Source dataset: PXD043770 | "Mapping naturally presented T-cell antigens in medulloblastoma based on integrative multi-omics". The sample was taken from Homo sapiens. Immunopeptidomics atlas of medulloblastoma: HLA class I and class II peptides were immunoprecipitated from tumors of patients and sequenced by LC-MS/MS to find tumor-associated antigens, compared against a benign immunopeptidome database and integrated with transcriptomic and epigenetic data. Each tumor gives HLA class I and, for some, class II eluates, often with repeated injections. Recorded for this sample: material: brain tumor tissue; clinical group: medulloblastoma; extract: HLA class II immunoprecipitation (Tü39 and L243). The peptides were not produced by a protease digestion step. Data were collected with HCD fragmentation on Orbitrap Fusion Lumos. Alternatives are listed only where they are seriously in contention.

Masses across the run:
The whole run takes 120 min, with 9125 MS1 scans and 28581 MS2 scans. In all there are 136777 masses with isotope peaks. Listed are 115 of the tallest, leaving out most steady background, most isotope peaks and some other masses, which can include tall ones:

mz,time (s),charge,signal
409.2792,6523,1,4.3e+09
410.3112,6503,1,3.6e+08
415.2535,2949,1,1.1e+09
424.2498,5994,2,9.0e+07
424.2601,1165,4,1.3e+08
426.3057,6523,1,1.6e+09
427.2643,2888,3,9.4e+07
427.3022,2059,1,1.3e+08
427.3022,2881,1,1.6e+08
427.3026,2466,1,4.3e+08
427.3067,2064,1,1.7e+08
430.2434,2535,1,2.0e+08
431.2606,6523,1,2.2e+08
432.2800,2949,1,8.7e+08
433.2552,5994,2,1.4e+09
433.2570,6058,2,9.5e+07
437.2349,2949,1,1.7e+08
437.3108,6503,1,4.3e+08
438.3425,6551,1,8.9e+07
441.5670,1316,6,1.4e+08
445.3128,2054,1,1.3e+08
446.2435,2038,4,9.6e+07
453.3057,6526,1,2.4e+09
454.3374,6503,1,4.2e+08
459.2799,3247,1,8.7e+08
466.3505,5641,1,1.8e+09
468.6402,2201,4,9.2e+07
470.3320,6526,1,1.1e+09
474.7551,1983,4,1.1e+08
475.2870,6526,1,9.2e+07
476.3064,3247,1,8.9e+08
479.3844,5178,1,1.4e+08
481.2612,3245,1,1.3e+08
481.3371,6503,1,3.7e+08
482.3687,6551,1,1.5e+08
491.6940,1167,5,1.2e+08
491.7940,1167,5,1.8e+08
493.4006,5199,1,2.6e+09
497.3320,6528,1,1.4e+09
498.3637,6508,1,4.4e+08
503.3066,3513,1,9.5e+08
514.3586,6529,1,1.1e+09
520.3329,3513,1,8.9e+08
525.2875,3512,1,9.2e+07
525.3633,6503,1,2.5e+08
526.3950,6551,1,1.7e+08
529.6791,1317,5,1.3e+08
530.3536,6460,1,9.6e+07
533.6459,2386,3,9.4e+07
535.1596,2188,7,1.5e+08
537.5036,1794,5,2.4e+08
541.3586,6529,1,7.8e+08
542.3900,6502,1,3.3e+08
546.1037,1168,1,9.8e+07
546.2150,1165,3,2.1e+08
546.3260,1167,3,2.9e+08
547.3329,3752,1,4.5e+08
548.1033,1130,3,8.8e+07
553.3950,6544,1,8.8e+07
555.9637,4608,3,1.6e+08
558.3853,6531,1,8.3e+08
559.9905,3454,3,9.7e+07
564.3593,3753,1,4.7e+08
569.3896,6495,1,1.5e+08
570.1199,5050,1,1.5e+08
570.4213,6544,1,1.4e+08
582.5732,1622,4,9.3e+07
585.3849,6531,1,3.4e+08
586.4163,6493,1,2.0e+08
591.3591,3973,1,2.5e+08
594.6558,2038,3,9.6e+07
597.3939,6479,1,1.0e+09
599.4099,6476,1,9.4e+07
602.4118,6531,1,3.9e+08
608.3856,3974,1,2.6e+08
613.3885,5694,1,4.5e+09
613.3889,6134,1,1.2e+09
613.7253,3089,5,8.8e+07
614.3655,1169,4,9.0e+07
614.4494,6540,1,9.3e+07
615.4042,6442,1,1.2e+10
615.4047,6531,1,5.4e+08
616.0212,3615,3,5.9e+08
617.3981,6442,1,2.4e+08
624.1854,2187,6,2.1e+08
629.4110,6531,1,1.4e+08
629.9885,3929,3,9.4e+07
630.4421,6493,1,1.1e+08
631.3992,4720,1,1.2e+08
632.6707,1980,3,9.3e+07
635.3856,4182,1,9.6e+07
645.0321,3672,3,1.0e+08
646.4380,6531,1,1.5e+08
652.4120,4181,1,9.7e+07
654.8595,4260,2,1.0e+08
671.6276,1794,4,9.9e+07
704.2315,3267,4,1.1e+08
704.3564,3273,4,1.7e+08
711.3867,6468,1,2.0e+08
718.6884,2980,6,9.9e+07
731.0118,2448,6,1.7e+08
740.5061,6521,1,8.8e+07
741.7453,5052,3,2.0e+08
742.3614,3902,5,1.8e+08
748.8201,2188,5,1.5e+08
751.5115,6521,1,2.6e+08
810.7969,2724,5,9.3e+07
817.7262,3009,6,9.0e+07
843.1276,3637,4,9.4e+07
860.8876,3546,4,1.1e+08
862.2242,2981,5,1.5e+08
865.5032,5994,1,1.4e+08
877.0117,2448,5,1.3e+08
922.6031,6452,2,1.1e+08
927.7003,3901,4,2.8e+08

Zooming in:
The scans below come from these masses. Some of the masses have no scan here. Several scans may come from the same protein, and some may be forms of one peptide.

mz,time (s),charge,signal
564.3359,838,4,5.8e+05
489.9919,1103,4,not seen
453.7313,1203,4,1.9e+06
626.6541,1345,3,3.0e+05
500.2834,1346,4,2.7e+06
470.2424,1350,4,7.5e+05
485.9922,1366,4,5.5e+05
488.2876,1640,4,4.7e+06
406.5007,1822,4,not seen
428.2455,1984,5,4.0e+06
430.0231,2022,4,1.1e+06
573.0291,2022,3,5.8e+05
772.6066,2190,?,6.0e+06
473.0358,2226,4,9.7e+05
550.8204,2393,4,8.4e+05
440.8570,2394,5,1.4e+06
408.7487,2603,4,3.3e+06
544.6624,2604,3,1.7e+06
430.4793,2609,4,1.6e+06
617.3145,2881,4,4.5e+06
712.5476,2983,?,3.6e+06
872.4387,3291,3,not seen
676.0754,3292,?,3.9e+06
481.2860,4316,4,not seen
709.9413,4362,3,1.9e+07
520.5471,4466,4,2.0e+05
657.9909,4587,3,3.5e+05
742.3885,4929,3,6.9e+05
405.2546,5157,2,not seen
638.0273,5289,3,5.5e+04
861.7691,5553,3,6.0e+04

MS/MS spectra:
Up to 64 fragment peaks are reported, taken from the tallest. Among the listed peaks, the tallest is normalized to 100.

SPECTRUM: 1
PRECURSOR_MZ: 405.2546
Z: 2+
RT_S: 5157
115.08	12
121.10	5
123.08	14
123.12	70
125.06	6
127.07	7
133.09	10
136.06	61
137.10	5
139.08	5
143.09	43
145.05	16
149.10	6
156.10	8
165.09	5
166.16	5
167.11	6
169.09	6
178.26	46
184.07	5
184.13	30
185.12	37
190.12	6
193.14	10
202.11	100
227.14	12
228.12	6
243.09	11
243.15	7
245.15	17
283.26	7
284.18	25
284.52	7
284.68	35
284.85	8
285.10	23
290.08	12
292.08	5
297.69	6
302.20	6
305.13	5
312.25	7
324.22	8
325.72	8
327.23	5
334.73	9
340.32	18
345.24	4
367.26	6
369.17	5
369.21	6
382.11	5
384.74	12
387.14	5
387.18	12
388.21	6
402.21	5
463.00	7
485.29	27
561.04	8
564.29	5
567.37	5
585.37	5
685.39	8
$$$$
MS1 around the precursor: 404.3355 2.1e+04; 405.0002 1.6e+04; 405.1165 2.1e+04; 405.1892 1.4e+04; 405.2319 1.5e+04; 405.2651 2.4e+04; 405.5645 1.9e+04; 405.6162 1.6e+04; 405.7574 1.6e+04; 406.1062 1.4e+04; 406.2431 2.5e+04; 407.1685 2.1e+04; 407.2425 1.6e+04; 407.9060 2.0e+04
Candidate peptides: not identified

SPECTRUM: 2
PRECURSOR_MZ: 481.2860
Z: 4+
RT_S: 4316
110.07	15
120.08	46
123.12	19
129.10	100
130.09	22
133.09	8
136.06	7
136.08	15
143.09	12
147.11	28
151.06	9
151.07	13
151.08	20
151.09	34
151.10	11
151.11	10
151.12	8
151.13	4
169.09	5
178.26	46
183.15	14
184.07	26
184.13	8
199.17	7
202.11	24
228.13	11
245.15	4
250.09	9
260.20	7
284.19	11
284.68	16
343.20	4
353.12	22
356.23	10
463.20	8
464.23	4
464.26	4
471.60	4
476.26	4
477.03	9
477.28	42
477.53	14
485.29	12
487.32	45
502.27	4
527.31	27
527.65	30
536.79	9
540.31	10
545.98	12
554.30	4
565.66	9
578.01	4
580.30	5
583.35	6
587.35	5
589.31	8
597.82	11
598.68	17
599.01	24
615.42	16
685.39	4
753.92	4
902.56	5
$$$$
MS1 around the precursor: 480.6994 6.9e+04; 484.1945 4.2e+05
Candidate peptides:
- KVDFRNFLSSLKGGLLK: 99%
Source protein: UPF0711 protein C18orf21 (C18orf21, Q32NC0)
Identified fragments: imm(F) = 120.08 | y1-18 = 129.10 | y1-17 = 130.09 | y1 = 147.11 | internal GGL = 228.13 | y2 = 260.20 | b3 = 343.20 | internal LKGG = 356.23 | precursor-17^4+ = 477.03 | y5 = 487.32 | b8-17^2+ = 502.27 | y14^3+ = 527.31 | y14^3+ M+1 = 527.65 | b9^2+ = 554.30 | y15^3+ = 565.66 | b10^2+ = 597.82 | y16^3+ = 598.68 | y16^3+ M+1 = 599.01 | y6 = 615.42 | y9 = 902.56

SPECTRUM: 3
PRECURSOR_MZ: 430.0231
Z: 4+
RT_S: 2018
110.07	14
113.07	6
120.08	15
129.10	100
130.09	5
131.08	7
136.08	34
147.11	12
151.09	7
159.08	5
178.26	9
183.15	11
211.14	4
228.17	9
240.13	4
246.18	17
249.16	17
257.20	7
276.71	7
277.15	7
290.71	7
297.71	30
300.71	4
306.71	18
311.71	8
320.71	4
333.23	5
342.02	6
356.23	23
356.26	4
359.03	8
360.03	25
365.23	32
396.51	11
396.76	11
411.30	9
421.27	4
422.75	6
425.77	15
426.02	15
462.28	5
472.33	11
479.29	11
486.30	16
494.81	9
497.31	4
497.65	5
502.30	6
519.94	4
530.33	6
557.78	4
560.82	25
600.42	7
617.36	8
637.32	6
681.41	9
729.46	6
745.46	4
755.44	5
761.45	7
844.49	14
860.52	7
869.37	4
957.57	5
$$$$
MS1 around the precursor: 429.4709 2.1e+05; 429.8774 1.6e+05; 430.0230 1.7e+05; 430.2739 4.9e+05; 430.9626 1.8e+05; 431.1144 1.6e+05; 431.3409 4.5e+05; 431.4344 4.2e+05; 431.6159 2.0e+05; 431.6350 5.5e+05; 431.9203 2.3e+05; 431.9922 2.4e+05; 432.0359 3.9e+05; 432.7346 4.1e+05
Candidate peptides:
- KVKKIYLDEKRLLA: 99%
Source protein: SPARC-like protein 1 (SPARCL1, Q14515)
Identified fragments: imm(Y) = 136.08 | b2-17 = 211.14 | b2 = 228.17 | b5-17^2+ = 290.71 | y5^2+ = 300.71 | y6-18^2+ = 356.23 | b3 = 356.26 | y6^2+ = 365.23 | y7^2+ = 422.75 | precursor-17^4+ = 425.77 | precursor-17^4+ M+1 = 426.02 | y4 = 472.33 | y8^2+ = 479.29 | b8-17^2+ = 486.30 | b8^2+ = 494.81 | y12^3+ = 497.31 | y12^3+ M+1 = 497.65 | y13^3+ = 530.33 | y9^2+ = 560.82 | y5 = 600.42 | y10^2+ = 617.36 | y11^2+ = 681.41 | y6 = 729.46 | y12^2+ = 745.46 | y7 = 844.49 | y8 = 957.57

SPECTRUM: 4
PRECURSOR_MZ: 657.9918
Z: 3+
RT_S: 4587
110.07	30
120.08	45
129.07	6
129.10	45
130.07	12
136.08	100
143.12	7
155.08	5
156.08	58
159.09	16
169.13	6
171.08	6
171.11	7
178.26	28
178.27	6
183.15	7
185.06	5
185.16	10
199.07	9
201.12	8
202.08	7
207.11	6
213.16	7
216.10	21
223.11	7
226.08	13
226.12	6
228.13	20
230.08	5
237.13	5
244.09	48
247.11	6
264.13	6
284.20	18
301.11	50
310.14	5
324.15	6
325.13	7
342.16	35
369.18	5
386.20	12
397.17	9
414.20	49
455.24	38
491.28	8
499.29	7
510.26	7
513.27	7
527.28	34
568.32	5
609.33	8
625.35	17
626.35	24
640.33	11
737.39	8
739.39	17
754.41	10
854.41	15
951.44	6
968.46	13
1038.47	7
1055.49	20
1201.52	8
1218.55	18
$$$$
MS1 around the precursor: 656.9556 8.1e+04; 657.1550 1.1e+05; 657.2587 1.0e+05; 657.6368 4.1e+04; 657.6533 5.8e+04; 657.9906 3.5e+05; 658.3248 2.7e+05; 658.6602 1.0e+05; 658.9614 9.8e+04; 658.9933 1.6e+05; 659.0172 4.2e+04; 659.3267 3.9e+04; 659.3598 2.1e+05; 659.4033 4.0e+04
Candidate peptides:
- NEGLIVQYSNDNGILWH: 99%
Source protein: Reelin (RELN, P78509)
Identified fragments: imm(H) = 110.07 | imm(Y) = 136.08 | internal GL-28 = 143.12 | y1 = 156.08 | imm(W) = 159.09 | internal GL = 171.11 | internal IV-28 = 185.16 | internal SN = 202.08 | internal IV = 213.16 | a2 = 216.10 | b2-18 = 226.08 | internal VQ = 228.13 | internal ND = 230.08 | b2 = 244.09 | internal GLI = 284.20 | b3 = 301.11 | y2-18 = 324.15 | y2 = 342.16 | a4 = 386.20 | b4-17 = 397.17 | b4 = 414.20 | y3 = 455.24 | a5 = 499.29 | b5-17 = 510.26 | b5 = 527.28 | y4 = 568.32 | b6-17 = 609.33 | y5 = 625.35 | b6 = 626.35 | b7-17 = 737.39 | y6 = 739.39 | b7 = 754.41 | y7 = 854.41 | y8-17 = 951.44 | y8 = 968.46 | y9-17 = 1038.47 | y9 = 1055.49 | y10-17 = 1201.52 | y10 = 1218.55

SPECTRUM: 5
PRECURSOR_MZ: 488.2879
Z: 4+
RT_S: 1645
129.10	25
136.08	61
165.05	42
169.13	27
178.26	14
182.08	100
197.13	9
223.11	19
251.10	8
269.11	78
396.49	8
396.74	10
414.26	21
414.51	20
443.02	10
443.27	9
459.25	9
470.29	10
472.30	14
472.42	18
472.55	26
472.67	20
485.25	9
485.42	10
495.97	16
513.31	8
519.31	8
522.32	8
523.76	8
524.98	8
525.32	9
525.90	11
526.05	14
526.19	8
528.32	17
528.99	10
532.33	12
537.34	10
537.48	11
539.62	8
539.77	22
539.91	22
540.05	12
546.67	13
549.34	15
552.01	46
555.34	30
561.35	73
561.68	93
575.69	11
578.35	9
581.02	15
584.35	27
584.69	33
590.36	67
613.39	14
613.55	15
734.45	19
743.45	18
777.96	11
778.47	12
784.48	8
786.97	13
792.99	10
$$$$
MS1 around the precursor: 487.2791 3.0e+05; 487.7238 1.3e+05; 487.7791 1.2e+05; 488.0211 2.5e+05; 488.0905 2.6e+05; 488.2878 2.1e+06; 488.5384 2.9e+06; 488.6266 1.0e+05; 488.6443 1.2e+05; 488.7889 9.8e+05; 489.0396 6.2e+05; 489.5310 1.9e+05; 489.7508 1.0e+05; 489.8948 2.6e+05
Candidate peptides:
- PRGFLVKRSKKSTPVSY: 90%
Source protein: Insulinoma-associated protein 1 (INSM1, Q01101)
Identified fragments: imm(Y) = 136.08 | y1 = 182.08 | y2-18 = 251.10 | y2 = 269.11 | b13^3+ = 495.97 | b14^3+ = 528.32 | b15^3+ = 561.35 | b15^3+ M+1 = 561.68 | b16^3+ = 590.36 | b13-18^2+ = 734.45 | b13^2+ = 743.45

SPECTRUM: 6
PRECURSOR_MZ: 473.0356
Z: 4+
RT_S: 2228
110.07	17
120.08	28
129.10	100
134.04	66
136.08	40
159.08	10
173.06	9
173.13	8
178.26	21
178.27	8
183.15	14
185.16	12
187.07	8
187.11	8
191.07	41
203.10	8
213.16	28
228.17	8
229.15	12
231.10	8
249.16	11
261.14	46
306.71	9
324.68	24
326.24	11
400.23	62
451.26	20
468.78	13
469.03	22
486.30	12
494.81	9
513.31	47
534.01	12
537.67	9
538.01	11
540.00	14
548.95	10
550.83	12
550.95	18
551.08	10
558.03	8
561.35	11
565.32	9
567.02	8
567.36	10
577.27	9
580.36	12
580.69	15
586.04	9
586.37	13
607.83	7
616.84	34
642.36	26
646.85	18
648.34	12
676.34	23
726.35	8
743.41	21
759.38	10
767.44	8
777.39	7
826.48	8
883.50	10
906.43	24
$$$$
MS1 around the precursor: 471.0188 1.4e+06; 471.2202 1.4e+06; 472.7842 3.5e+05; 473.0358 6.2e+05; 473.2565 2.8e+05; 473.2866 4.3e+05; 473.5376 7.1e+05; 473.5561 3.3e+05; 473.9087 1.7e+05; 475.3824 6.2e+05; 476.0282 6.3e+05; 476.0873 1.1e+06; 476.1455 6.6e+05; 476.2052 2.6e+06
Relative to scan 3, the neutral mass is about 172.05 Da heavier. Shared peaks include scan 3's b2 and b8^2+. Shifted by that mass, divided by the ion's charge: scan 3's y6^2+ to 451.26 (y8^2+ here), y8^2+ to 565.32 (y10^2+ here), y9^2+ to 646.85 (y11^2+ here), y11^2+ to 767.44 (y13^2+ here).
Candidate peptides:
- KVKKIYLDEKRLLAGD: 90%
Source protein: SPARC-like protein 1 (SPARCL1, Q14515)
Identified fragments: y1 = 134.04 | imm(Y) = 136.08 | y2-18 = 173.06 | y2 = 191.07 | b2 = 228.17 | y8^2+ = 451.26 | precursor-17^4+ = 468.78 | precursor-17^4+ M+1 = 469.03 | b8-17^2+ = 486.30 | b8^2+ = 494.81 | b9-17^2+ = 550.83 | y10^2+ = 565.32 | b14^3+ = 567.02 | b14^3+ M+1 = 567.36 | b15^3+ = 586.04 | b15^3+ M+1 = 586.37 | y11^2+ = 646.85 | y13^2+ = 767.44 | y8-18 = 883.50

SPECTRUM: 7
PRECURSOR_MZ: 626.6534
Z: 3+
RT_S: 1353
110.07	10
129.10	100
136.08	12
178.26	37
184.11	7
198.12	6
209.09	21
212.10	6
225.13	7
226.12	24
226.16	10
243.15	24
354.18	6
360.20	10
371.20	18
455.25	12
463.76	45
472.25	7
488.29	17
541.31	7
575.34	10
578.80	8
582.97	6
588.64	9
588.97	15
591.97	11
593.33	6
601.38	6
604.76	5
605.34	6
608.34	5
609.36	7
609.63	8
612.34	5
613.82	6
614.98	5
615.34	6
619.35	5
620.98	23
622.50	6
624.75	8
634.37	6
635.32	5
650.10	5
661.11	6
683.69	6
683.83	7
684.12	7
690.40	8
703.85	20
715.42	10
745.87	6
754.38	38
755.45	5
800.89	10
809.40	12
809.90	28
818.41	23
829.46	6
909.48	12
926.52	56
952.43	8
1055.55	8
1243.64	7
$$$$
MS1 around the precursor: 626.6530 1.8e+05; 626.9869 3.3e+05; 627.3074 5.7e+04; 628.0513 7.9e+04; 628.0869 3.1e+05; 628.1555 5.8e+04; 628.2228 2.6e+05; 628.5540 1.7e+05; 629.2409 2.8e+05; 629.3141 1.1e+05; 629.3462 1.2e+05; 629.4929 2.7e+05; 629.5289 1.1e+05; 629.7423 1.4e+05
Candidate peptides:
- NKQTYSTEPNNLKARN: 99%
Source protein: Large ribosomal subunit protein eL28 (RPL28, P46779)
Identified fragments: imm(Y) = 136.08 | internal PN-28 = 184.11 | internal PN = 212.10 | b2-18 = 225.13 | b2-17 = 226.12 | b2 = 243.15 | b3-17 = 354.18 | y3 = 360.20 | b3 = 371.20 | y8-17^2+ = 455.25 | y8^2+ = 463.76 | b4 = 472.25 | y4 = 488.29 | y10^2+ = 578.80 | y15^3+ = 588.64 | y15^3+ M+1 = 588.97 | y5 = 601.38 | y11-17^2+ = 613.82 | precursor-17^3+ = 620.98 | b5 = 635.32 | y12^2+ = 703.85 | y6 = 715.42 | y13-17^2+ = 745.87 | y13^2+ = 754.38 | y14-18^2+ = 809.40 | y14-17^2+ = 809.90 | y14^2+ = 818.41 | y7 = 829.46 | y8-17 = 909.48 | y8 = 926.52 | b8 = 952.43 | y9 = 1055.55 | y11 = 1243.64

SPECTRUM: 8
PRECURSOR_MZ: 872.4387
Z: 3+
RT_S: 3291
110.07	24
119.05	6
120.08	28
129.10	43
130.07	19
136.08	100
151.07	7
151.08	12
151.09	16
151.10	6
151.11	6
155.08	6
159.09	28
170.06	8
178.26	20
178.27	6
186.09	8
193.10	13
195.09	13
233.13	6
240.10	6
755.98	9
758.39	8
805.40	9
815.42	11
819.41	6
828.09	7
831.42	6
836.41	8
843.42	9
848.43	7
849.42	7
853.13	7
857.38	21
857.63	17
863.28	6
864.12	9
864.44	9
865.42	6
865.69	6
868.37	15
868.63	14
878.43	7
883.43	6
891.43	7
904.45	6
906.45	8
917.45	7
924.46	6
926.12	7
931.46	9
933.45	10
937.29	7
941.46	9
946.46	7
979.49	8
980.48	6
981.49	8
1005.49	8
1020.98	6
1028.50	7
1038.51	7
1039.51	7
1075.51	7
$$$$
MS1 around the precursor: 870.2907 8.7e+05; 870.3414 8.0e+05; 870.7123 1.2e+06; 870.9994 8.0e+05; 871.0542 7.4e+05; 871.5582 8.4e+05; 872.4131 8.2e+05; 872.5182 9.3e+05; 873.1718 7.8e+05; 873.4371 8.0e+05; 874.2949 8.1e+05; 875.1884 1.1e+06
Candidate peptides: unidentified

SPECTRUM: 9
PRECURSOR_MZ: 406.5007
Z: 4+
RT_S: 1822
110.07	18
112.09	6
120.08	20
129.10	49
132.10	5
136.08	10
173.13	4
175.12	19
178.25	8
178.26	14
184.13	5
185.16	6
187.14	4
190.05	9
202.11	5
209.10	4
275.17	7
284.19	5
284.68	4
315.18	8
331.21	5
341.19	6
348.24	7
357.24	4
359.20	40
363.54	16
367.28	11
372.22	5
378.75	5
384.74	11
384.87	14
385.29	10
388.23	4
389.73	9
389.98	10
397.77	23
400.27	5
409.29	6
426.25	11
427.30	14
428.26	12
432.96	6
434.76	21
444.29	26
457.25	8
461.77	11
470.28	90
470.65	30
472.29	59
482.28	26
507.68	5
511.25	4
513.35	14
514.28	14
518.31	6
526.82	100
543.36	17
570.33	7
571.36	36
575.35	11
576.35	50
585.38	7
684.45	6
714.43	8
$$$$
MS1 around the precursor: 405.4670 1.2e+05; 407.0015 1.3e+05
Candidate peptides:
- RTTIVIAHRLSTVR: 99%
Source protein: Phosphatidylcholine translocator ABCB4 (ABCB4, P21439) (or a close relative)
Identified fragments: imm(H) = 110.07 | imm(R-17) = 112.09 | y1 = 175.12 | internal AH = 209.10 | a3 = 331.21 | b3-18 = 341.19 | b3 = 359.20 | y7-17^2+ = 426.25 | y7^2+ = 434.76 | a4 = 444.29 | y8-17^2+ = 461.77 | y8^2+ = 470.28 | b4 = 472.29 | y9-17^2+ = 518.31 | y9^2+ = 526.82 | a5 = 543.36 | b5 = 571.36 | y5 = 575.35 | y10^2+ = 576.35 | b6 = 684.45 | y6-17 = 714.43

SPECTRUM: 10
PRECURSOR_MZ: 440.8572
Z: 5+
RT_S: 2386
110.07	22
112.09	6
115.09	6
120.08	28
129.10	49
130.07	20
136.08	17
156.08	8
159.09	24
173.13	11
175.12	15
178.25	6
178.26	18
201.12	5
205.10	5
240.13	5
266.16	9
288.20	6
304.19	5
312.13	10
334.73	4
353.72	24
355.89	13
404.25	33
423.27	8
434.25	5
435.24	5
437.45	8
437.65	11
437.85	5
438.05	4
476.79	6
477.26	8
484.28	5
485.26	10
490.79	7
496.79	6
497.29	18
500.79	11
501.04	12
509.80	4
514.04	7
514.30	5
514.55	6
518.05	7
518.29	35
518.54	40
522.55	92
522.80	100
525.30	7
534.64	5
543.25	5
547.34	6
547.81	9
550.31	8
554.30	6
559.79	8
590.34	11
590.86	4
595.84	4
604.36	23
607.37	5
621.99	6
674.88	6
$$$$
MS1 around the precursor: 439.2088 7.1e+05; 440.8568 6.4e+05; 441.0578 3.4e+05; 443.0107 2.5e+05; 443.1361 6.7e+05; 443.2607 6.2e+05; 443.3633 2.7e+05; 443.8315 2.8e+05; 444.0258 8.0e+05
Candidate peptides:
- LSKRNPRQINWTVLYRR: 99%
Source protein: Large ribosomal subunit protein eL24 (RPL24, P83731)
Identified fragments: imm(R-17) = 112.09 | imm(Y) = 136.08 | imm(W) = 159.09 | a2 = 173.13 | y1 = 175.12 | b2 = 201.12 | y4^2+ = 304.19 | y5^2+ = 353.72 | y6^2+ = 404.25 | precursor-17^5+ = 437.45 | precursor-17^5+ M+1 = 437.65 | precursor-17^5+ M+2 = 437.85 | precursor-17^5+ M+3 = 438.05 | y3-17 = 477.26 | b8^2+ = 490.79 | y7^2+ = 497.29 | y12^3+ = 534.64 | b9^2+ = 547.34 | y8^2+ = 554.30 | y4-17 = 590.34 | b10-17^2+ = 595.84 | b10^2+ = 604.36 | y4 = 607.37 | y10^2+ = 674.88

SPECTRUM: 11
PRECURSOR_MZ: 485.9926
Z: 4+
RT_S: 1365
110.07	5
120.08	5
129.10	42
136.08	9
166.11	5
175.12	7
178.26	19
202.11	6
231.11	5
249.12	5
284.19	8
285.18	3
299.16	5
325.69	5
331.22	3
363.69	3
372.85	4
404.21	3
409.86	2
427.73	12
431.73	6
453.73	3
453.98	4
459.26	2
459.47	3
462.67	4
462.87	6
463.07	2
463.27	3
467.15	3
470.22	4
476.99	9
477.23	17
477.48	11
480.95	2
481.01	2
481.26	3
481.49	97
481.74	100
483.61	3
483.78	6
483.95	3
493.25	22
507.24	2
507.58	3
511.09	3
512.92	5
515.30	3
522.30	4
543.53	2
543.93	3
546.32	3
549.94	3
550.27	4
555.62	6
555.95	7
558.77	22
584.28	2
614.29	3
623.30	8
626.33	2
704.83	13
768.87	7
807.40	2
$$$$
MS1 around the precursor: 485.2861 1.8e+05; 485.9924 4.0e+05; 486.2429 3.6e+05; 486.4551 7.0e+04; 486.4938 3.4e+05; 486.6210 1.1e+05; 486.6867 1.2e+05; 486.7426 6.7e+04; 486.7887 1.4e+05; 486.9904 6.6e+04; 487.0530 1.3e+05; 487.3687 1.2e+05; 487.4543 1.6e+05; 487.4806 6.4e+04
Candidate peptides:
- EFKKYEMMKEHERR: 99%
Source protein: Nucleobindin-2 (NUCB2, P80303)
Identified fragments: imm(H) = 110.07 | imm(F) = 120.08 | imm(Y) = 136.08 | y2^2+ = 166.11 | y1 = 175.12 | a2 = 249.12 | y4^2+ = 299.16 | y2 = 331.22 | y5^2+ = 363.69 | y8^3+ = 372.85 | b6-18^2+ = 404.21 | y6^2+ = 427.73 | y13^4+ = 453.73 | y13^4+ M+1 = 453.98 | y10^3+ = 470.22 | precursor-18^4+ = 481.49 | precursor-17^4+ = 481.74 | y7^2+ = 493.25 | y11^3+ = 512.92 | b4-18 = 515.30 | y12^3+ = 555.62 | y12^3+ M+1 = 555.95 | y8^2+ = 558.77 | y9-18^2+ = 614.29 | y9^2+ = 623.30 | y10^2+ = 704.83 | y11^2+ = 768.87 | b6-18 = 807.40

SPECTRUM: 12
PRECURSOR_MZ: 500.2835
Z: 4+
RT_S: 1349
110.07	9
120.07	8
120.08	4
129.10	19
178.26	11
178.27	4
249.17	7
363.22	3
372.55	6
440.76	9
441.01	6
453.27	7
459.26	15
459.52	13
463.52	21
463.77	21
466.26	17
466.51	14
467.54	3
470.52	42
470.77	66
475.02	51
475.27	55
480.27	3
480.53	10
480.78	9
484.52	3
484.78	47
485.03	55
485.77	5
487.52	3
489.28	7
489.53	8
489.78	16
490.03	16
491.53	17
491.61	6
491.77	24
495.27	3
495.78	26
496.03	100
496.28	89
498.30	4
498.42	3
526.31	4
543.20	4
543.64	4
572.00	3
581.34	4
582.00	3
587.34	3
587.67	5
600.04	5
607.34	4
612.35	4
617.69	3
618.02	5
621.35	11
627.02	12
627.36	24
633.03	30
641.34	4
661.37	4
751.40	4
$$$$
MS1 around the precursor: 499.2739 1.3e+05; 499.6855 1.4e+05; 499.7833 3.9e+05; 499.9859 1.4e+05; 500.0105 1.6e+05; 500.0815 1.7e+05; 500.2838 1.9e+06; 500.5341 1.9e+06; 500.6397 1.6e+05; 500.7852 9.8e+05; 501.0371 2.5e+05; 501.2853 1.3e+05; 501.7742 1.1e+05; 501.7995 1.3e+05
Candidate peptides:
- ALRRYVRAENKDRLHT: 90%
Source protein: Amyloid beta precursor like protein 2 (APLP2, Q06481)
Identified fragments: imm(H) = 110.07 | y1 = 120.07 | b4^2+ = 249.17 | b9^3+ = 372.55 | b11^3+ = 453.27 | b12^3+ = 491.61 | precursor-18^4+ = 495.78 | precursor-17^4+ = 496.03 | precursor-17^4+ M+1 = 496.28 | y4 = 526.31 | b13^3+ = 543.64 | b14^3+ = 581.34 | b15^3+ = 627.02 | b15^3+ M+1 = 627.36 | y5 = 641.34 | y12^2+ = 751.40

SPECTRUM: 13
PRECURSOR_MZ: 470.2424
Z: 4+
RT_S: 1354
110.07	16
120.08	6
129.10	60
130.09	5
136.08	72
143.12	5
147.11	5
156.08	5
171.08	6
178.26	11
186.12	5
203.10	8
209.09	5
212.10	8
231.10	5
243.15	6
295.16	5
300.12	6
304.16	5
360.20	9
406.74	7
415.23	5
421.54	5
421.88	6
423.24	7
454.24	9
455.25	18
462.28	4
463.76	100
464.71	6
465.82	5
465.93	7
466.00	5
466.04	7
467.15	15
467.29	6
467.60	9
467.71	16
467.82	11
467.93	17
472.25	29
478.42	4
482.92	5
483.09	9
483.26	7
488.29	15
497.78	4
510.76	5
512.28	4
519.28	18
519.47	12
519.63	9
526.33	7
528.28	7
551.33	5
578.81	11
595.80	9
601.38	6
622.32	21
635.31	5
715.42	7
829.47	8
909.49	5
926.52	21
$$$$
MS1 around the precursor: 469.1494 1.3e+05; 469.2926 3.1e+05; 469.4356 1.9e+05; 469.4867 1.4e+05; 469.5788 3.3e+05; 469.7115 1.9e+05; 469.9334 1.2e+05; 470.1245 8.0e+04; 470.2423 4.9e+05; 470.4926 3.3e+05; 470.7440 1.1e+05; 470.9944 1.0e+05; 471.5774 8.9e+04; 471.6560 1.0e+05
The same neutral mass as scan 7, at another charge and at about the same time. The peaks in common include that scan's y3, y4, y5, y6, y7, y8, y8^2+ and y10^2+.
Candidate peptides:
- NKQTYSTEPNNLKARN: 99%
Source protein: Large ribosomal subunit protein eL28 (RPL28, P46779)
Identified fragments: imm(Y) = 136.08 | internal TE-28 = 203.10 | internal PN = 212.10 | internal TE = 231.10 | b2 = 243.15 | y3 = 360.20 | y7^2+ = 415.23 | b4-18 = 454.24 | y8-17^2+ = 455.25 | y8^2+ = 463.76 | b4 = 472.25 | y4 = 488.29 | y9-18^2+ = 519.28 | y9^2+ = 528.28 | y10^2+ = 578.81 | y5 = 601.38 | y11^2+ = 622.32 | b5 = 635.31 | y6 = 715.42 | y7 = 829.47 | y8-17 = 909.49 | y8 = 926.52

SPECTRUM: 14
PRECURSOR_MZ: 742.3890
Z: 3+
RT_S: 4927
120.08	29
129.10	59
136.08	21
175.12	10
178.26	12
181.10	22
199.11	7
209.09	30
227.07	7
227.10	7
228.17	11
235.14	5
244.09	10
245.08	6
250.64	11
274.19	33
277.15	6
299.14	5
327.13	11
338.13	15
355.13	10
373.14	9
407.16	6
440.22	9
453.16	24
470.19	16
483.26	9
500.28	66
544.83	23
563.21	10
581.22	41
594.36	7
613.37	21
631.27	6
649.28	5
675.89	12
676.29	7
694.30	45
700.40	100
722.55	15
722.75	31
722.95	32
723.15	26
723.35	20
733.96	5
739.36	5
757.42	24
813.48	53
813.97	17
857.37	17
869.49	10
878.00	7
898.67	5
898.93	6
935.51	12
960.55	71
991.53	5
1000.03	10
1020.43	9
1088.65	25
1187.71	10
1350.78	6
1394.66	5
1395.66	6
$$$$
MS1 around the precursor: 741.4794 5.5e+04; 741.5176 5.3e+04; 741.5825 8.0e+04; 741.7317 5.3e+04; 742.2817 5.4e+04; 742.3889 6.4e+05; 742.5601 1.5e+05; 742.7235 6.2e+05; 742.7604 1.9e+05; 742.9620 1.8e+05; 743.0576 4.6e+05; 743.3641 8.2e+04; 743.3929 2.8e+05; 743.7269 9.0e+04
Candidate peptides:
- EPEDQLYYVKFLSLPEVR: 99%
Source protein: Probable serine carboxypeptidase CPVL (CPVL, Q9H3G5)
Identified fragments: imm(F) = 120.08 | imm(Y) = 136.08 | y1 = 175.12 | a2 = 199.11 | b2-18 = 209.09 | internal ED-18 = 227.07 | b2 = 227.10 | internal VK = 228.17 | internal DQ = 244.09 | internal ED = 245.08 | y4^2+ = 250.64 | y2 = 274.19 | internal LY = 277.15 | internal YY-28 = 299.14 | internal YY = 327.13 | b3-18 = 338.13 | internal EDQ-18 = 355.13 | internal EDQ = 373.14 | internal LYY = 440.22 | b4-18 = 453.16 | internal PEDQ = 470.19 | y4-17 = 483.26 | y4 = 500.28 | y9^2+ = 544.83 | b5-18 = 581.22 | y10^2+ = 594.36 | y5 = 613.37 | y11^2+ = 675.89 | b6-18 = 694.30 | y6 = 700.40 | y12^2+ = 757.42 | y7 = 813.48 | y13^2+ = 813.97 | b7-18 = 857.37 | y14-17^2+ = 869.49 | y14^2+ = 878.00 | y15^2+ = 935.51 | y8 = 960.55 | y16^2+ = 1000.03 | b8-18 = 1020.43 | y9 = 1088.65 | y10 = 1187.71 | y11 = 1350.78 | b11-18 = 1394.66 | b11-17 = 1395.66

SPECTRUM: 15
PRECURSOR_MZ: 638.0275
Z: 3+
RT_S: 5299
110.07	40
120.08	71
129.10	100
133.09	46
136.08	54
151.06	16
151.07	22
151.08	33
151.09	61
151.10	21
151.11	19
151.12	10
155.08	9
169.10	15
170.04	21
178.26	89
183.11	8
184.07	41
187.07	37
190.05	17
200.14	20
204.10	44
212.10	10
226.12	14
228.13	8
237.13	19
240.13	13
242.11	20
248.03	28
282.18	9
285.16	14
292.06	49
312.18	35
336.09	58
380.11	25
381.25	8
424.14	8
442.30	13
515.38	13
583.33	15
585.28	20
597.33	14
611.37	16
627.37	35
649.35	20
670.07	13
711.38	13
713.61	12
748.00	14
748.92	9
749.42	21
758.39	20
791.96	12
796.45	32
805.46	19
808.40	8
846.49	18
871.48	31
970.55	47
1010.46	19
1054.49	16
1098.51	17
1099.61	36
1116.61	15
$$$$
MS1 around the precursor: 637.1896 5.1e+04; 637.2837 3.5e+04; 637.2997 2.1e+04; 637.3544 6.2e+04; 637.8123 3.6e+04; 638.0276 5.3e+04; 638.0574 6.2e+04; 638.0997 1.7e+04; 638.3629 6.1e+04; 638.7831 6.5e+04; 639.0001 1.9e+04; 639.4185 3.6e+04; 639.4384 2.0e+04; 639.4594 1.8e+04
Candidate peptides:
- [Acetyl]-AQFVRNLVEKTPALVNA: 99%
Source protein: ATP synthase F(0) complex subunit g, mitochondrial (ATP5MG, O75964)
Identified fragments: imm(F) = 120.08 | y2-17 = 187.07 | y2 = 204.10 | b2 = 242.11 | internal PAL = 282.18 | y3-18 = 285.16 | internal PALV = 381.25 | b13^2+ = 748.92 | b6 = 758.39 | y8-17 = 796.45 | b14^2+ = 805.46 | b15-17^2+ = 846.49 | b7 = 871.48 | b8 = 970.55 | b9 = 1099.61

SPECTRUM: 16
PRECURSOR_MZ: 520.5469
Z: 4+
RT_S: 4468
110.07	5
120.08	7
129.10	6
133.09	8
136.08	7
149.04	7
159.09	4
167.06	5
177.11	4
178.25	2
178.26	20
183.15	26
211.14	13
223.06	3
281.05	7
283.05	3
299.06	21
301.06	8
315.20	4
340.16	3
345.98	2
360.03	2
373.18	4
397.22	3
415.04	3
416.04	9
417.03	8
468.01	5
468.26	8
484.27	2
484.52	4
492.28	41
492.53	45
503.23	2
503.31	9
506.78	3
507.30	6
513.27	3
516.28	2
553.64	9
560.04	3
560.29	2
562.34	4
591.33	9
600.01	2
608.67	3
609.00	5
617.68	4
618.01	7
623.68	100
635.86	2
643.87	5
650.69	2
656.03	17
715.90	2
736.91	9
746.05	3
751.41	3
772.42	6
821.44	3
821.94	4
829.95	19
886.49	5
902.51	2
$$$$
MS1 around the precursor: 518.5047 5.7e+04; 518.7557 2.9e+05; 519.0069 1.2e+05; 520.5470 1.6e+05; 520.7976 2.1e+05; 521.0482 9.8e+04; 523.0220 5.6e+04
Candidate peptides:
- LPPLWWYIVTRPRERP: 90%
Source protein: NADH dehydrogenase [ubiquinone] 1 beta subcomplex subunit 9 (NDUFB9, Q9Y6M9)
Identified fragments: imm(Y) = 136.08 | imm(W) = 159.09 | a2 = 183.15 | b2 = 211.14 | y6-17^2+ = 397.22 | y14^4+ = 468.01 | y14^4+ M+1 = 468.26 | y15^4+ = 492.28 | y15^4+ M+1 = 492.53 | y12^3+ = 553.64 | y9^2+ = 562.34 | y13^3+ = 591.33 | y14^3+ = 623.68 | y10^2+ = 643.87 | y15^3+ = 656.03 | y11^2+ = 736.91 | y12-17^2+ = 821.44 | y12-17^2+ M+1 = 821.94 | y12^2+ = 829.95 | y13^2+ = 886.49

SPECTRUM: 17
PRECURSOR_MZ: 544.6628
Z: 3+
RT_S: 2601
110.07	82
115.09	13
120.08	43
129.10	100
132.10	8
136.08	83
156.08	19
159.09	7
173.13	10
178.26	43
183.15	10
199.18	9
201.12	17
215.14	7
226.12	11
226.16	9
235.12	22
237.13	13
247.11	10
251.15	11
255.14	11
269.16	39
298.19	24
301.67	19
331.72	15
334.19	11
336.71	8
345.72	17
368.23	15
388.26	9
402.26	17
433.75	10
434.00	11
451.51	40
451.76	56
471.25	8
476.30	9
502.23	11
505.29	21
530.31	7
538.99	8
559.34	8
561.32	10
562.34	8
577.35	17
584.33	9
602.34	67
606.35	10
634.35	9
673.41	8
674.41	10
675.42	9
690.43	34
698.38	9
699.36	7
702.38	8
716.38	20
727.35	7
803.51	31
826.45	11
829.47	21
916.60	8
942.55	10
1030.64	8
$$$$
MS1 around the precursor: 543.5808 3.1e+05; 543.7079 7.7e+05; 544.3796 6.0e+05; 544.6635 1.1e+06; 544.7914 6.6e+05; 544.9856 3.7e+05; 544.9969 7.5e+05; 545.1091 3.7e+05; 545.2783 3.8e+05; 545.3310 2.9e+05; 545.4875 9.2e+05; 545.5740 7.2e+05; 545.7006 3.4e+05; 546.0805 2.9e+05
Candidate peptides:
- KPIHTIILNPHVHL: 99%
Source protein: Calcium/calmodulin-dependent protein kinase type II subunit delta (CAMK2D, Q13557)
Identified fragments: imm(H) = 110.07 | y1 = 132.10 | b2 = 226.16 | y2-18 = 251.15 | y2 = 269.16 | y5^2+ = 301.67 | internal PHV = 334.19 | b6-18^2+ = 336.71 | b6^2+ = 345.72 | y3 = 368.23 | b7^2+ = 402.26 | internal PHVH = 471.25 | b4 = 476.30 | y4 = 505.29 | precursor-17^3+ = 538.99 | b5-18 = 559.34 | internal PIHTI = 562.34 | b5 = 577.35 | y5 = 602.34 | b6-17 = 673.41 | internal PIHTII = 675.42 | b6 = 690.43 | y6-17 = 699.36 | y6 = 716.38 | b7 = 803.51 | y7 = 829.47 | b8 = 916.60 | y8 = 942.55 | b9 = 1030.64

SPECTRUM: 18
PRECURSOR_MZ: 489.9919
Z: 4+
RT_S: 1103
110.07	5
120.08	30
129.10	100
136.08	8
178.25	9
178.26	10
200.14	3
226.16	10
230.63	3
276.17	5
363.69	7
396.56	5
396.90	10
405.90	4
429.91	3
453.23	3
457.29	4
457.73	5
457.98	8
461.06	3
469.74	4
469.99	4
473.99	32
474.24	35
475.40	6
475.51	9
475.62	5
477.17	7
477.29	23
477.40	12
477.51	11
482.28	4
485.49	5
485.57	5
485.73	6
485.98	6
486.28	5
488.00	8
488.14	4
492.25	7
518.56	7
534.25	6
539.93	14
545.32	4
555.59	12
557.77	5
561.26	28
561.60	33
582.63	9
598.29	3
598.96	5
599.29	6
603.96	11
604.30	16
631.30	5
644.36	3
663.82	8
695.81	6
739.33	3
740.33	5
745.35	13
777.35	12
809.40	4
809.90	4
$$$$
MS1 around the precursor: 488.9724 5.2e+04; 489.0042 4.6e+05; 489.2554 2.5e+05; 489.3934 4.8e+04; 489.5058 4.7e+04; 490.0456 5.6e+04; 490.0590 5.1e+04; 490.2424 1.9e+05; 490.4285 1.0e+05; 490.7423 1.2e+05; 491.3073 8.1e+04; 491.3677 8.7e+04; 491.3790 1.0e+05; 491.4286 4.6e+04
Candidate peptides:
- FKKYEM[Oxidation]MKEHERRE: 85%
- FKKYEMM[Oxidation]KEHERRE: 15%
Source protein: Nucleobindin-2 (NUCB2, P80303)
Identified fragments, assuming the first: imm(H) = 110.07 | imm(F) = 120.08 | imm(Y) = 136.08 | y3^2+ = 230.63 | b2 = 276.17 | y5^2+ = 363.69 | y13^4+ = 453.23 | precursor-64^4+ = 473.99 | precursor-64^4+ M+1 = 474.24 | precursor-18^4+ = 485.49 | precursor-17^4+ = 485.73 | precursor-17^4+ M+1 = 485.98 | y7^2+ = 492.25 | y11^3+ = 518.56 | y8^2+ = 557.77 | y12^3+ = 561.26 | y12^3+ M+1 = 561.60 | y9-64^2+ = 599.29 | b13^3+ = 603.96 | b13^3+ M+1 = 604.30 | y9^2+ = 631.30 | y10-64^2+ = 663.82 | y10^2+ = 695.81 | y11-64^2+ = 745.35 | y11^2+ = 777.35

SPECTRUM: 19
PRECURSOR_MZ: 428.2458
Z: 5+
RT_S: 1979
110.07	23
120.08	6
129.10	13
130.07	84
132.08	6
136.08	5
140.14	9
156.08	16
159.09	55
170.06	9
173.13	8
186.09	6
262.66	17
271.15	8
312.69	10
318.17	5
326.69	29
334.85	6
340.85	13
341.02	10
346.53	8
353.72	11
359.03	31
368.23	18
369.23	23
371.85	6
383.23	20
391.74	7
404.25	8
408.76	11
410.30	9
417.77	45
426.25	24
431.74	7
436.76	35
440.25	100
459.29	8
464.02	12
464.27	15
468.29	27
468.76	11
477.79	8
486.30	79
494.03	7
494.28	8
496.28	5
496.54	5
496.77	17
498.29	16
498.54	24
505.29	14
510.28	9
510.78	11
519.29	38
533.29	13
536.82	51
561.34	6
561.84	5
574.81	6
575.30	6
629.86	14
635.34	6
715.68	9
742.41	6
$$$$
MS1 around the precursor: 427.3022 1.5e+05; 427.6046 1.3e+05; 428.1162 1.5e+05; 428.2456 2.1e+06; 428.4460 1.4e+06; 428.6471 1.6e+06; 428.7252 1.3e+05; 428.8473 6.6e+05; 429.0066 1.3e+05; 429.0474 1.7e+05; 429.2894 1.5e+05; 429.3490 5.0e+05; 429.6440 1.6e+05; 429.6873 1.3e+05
Candidate peptides:
- RNPRQINWTVLYRRKH: 99%
Source protein: Large ribosomal subunit protein eL24 (RPL24, P83731)
Identified fragments: imm(H) = 110.07 | imm(Y) = 136.08 | y1 = 156.08 | imm(W) = 159.09 | b4^2+ = 262.66 | b2 = 271.15 | b5-17^2+ = 318.17 | b5^2+ = 326.69 | b6^2+ = 383.23 | b7-17^2+ = 431.74 | y6^2+ = 436.76 | b7^2+ = 440.25 | y7-17^2+ = 477.79 | y7^2+ = 486.30 | b8^2+ = 533.29 | y8^2+ = 536.82 | b9-18^2+ = 574.81 | b9-17^2+ = 575.30 | y9^2+ = 629.86 | b5-17 = 635.34 | y5-17 = 742.41

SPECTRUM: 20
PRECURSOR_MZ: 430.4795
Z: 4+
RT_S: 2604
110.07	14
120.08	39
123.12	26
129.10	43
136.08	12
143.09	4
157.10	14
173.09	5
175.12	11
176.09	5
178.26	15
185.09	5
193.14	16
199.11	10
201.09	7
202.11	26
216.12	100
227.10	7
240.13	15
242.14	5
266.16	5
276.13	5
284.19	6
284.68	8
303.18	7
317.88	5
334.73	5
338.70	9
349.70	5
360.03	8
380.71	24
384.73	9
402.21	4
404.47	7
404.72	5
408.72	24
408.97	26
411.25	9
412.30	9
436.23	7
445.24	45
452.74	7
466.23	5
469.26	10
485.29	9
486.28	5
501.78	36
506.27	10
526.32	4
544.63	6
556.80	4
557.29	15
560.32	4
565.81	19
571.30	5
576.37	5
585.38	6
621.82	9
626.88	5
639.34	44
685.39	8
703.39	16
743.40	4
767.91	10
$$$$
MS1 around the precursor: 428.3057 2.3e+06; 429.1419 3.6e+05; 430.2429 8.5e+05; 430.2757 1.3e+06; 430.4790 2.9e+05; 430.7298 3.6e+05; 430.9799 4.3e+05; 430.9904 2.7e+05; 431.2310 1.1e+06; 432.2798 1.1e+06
Candidate peptides:
- SPEKFQIEANFPRR: 99%
Source protein: FAS-associated factor 2 (FAF2, Q96CS3)
Identified fragments: imm(F) = 120.08 | a2 = 157.10 | y1 = 175.12 | b2 = 185.09 | y6^2+ = 380.71 | y13^4+ = 408.72 | y13^4+ M+1 = 408.97 | y3-17 = 411.25 | y7-18^2+ = 436.23 | y7^2+ = 445.24 | y11^3+ = 469.26 | y8^2+ = 501.78 | y13^3+ = 544.63 | y9-18^2+ = 556.80 | y9-17^2+ = 557.29 | y9^2+ = 565.81 | y10^2+ = 639.34 | y11^2+ = 703.39 | y6-17 = 743.40 | y12^2+ = 767.91

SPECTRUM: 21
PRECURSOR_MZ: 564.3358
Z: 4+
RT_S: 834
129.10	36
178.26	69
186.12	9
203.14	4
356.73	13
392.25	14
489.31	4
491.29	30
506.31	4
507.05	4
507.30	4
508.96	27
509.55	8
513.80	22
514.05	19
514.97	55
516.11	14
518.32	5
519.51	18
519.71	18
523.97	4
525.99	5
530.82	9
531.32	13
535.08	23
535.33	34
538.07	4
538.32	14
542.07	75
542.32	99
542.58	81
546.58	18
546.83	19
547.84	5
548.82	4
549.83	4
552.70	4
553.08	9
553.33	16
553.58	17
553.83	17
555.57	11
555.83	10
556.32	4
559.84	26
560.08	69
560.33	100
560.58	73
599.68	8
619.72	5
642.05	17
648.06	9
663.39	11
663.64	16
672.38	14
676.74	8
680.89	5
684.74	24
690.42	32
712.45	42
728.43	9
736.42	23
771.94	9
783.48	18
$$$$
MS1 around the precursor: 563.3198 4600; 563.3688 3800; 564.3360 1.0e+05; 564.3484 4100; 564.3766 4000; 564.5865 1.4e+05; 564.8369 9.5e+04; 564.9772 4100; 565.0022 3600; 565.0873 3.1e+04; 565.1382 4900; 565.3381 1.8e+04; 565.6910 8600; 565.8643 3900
Candidate peptides: unknown

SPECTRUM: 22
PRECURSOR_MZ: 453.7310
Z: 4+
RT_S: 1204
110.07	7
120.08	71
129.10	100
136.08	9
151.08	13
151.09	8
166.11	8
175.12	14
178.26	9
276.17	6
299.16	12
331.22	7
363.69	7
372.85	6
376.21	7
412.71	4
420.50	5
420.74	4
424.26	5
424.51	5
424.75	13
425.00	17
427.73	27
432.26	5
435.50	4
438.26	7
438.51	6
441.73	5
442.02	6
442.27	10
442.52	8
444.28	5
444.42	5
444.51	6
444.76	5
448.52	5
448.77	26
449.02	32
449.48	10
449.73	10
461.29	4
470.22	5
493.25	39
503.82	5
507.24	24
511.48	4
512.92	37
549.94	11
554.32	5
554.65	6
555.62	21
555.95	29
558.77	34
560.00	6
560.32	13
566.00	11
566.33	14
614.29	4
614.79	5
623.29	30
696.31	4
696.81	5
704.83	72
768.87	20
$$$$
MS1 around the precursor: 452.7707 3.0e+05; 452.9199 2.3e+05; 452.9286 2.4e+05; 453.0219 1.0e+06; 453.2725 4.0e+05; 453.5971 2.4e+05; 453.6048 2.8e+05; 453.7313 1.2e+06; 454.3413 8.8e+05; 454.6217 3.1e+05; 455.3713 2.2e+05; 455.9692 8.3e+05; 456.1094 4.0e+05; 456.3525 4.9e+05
Relative to scan 11, this peptide measures about 129.05 Da lighter. The peaks in common include that scan's y8^2+, y8^3+, y9^2+, y10^2+, y10^3+, y11^2+, y11^3+ and y12^3+.
Candidate peptides:
- FKKYEMMKEHERR: 99%
Source protein: Nucleobindin-2 (NUCB2, P80303)
Identified fragments: imm(H) = 110.07 | imm(F) = 120.08 | imm(Y) = 136.08 | y2^2+ = 166.11 | y1 = 175.12 | b2 = 276.17 | y4^2+ = 299.16 | y2 = 331.22 | y5^2+ = 363.69 | y8^3+ = 372.85 | y6^2+ = 427.73 | precursor-17^4+ = 449.48 | precursor-17^4+ M+1 = 449.73 | y10^3+ = 470.22 | y7^2+ = 493.25 | y11^3+ = 512.92 | y12^3+ = 555.62 | y12^3+ M+1 = 555.95 | y8^2+ = 558.77 | y9-18^2+ = 614.29 | y9-18^2+ M+1 = 614.79 | y9^2+ = 623.29 | y10-17^2+ = 696.31 | y10-17^2+ M+1 = 696.81 | y10^2+ = 704.83 | y11^2+ = 768.87

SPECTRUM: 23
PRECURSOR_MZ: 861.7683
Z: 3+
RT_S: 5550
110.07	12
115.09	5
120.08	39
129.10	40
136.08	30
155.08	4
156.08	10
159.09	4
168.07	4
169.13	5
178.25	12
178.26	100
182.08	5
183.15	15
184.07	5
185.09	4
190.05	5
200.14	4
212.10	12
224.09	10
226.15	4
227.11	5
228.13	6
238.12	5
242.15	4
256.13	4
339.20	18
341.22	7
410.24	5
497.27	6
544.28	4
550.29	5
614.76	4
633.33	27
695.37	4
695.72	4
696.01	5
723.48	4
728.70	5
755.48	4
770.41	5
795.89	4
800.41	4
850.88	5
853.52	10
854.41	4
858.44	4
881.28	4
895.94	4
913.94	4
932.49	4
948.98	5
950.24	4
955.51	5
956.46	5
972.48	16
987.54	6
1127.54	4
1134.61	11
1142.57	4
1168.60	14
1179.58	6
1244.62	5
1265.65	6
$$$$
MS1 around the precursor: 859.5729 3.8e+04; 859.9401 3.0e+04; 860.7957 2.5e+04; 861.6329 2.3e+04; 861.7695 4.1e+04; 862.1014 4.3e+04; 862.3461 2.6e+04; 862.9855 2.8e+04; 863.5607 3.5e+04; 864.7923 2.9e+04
Candidate peptides:
- ASPLQALDFFGNGPPVNYKTGNLY: 90%
Source protein: Gamma-interferon-inducible lysosomal thiol reductase (IFI30, P13284)
Identified fragments: imm(F) = 120.08 | imm(Y) = 136.08 | y1 = 182.08 | a3 = 228.13 | b3-18 = 238.12 | b3 = 256.13 | internal PLQ = 339.20 | internal PLQA = 410.24 | b5 = 497.27 | b6-18 = 550.29 | y11^2+ = 633.33 | y6 = 695.37 | y7 = 858.44 | y8 = 972.48 | y10 = 1168.60 | y11 = 1265.65

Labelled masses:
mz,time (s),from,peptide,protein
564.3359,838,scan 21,unlabelled,-
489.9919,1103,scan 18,FKKYEM[Oxidation]MKEHERRE (site uncertain),NUCB2
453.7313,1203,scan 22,FKKYEMMKEHERR,NUCB2
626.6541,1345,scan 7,NKQTYSTEPNNLKARN,RPL28
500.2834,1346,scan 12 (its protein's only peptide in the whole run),ALRRYVRAENKDRLHT,APLP2 (rests on one peptide)
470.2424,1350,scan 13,NKQTYSTEPNNLKARN,RPL28
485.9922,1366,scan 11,EFKKYEMMKEHERR,NUCB2
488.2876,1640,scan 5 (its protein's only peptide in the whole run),PRGFLVKRSKKSTPVSY,INSM1 (rests on one peptide)
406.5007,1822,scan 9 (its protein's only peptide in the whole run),RTTIVIAHRLSTVR,ABCB4 (or a close relative) (rests on one peptide)
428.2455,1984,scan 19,RNPRQINWTVLYRRKH,RPL24
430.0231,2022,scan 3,KVKKIYLDEKRLLA,SPARCL1
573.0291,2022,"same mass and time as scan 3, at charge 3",KVKKIYLDEKRLLA,SPARCL1
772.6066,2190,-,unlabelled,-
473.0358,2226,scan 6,KVKKIYLDEKRLLAGD,SPARCL1
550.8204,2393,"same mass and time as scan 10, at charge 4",LSKRNPRQINWTVLYRR,RPL24
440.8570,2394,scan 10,LSKRNPRQINWTVLYRR,RPL24
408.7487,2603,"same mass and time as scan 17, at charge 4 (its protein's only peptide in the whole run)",KPIHTIILNPHVHL,CAMK2D (rests on one peptide)
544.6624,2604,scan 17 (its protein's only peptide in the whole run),KPIHTIILNPHVHL,CAMK2D (rests on one peptide)
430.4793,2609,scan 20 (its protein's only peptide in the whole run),SPEKFQIEANFPRR,FAF2 (rests on one peptide)
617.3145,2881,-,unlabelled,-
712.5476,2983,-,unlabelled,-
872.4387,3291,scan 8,unlabelled,-
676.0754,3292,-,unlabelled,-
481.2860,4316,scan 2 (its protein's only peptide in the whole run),KVDFRNFLSSLKGGLLK,C18orf21 (rests on one peptide)
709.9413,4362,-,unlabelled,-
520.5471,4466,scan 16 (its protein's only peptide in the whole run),LPPLWWYIVTRPRERP,NDUFB9 (rests on one peptide)
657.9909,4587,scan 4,NEGLIVQYSNDNGILWH,RELN
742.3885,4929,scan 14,EPEDQLYYVKFLSLPEVR,CPVL
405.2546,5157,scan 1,unlabelled,-
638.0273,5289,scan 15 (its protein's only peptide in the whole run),[Acetyl]-AQFVRNLVEKTPALVNA,ATP5MG (rests on one peptide)
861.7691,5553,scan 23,ASPLQALDFFGNGPPVNYKTGNLY,IFI30

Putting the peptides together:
- Scans 3 and 6: 2 peptides of SPARC-like protein 1 (SPARCL1, Q14515). These scans cover residues 556-571 of its 664 residues.
- Scans 10 and 19: 2 peptides of Large ribosomal subunit protein eL24 (RPL24, P83731). These scans cover residues 41-59 of its 157 residues.
- Scans 11, 18 and 22: 3 peptides of Nucleobindin-2 (NUCB2, P80303). These scans cover residues 176-190 of its 420 residues.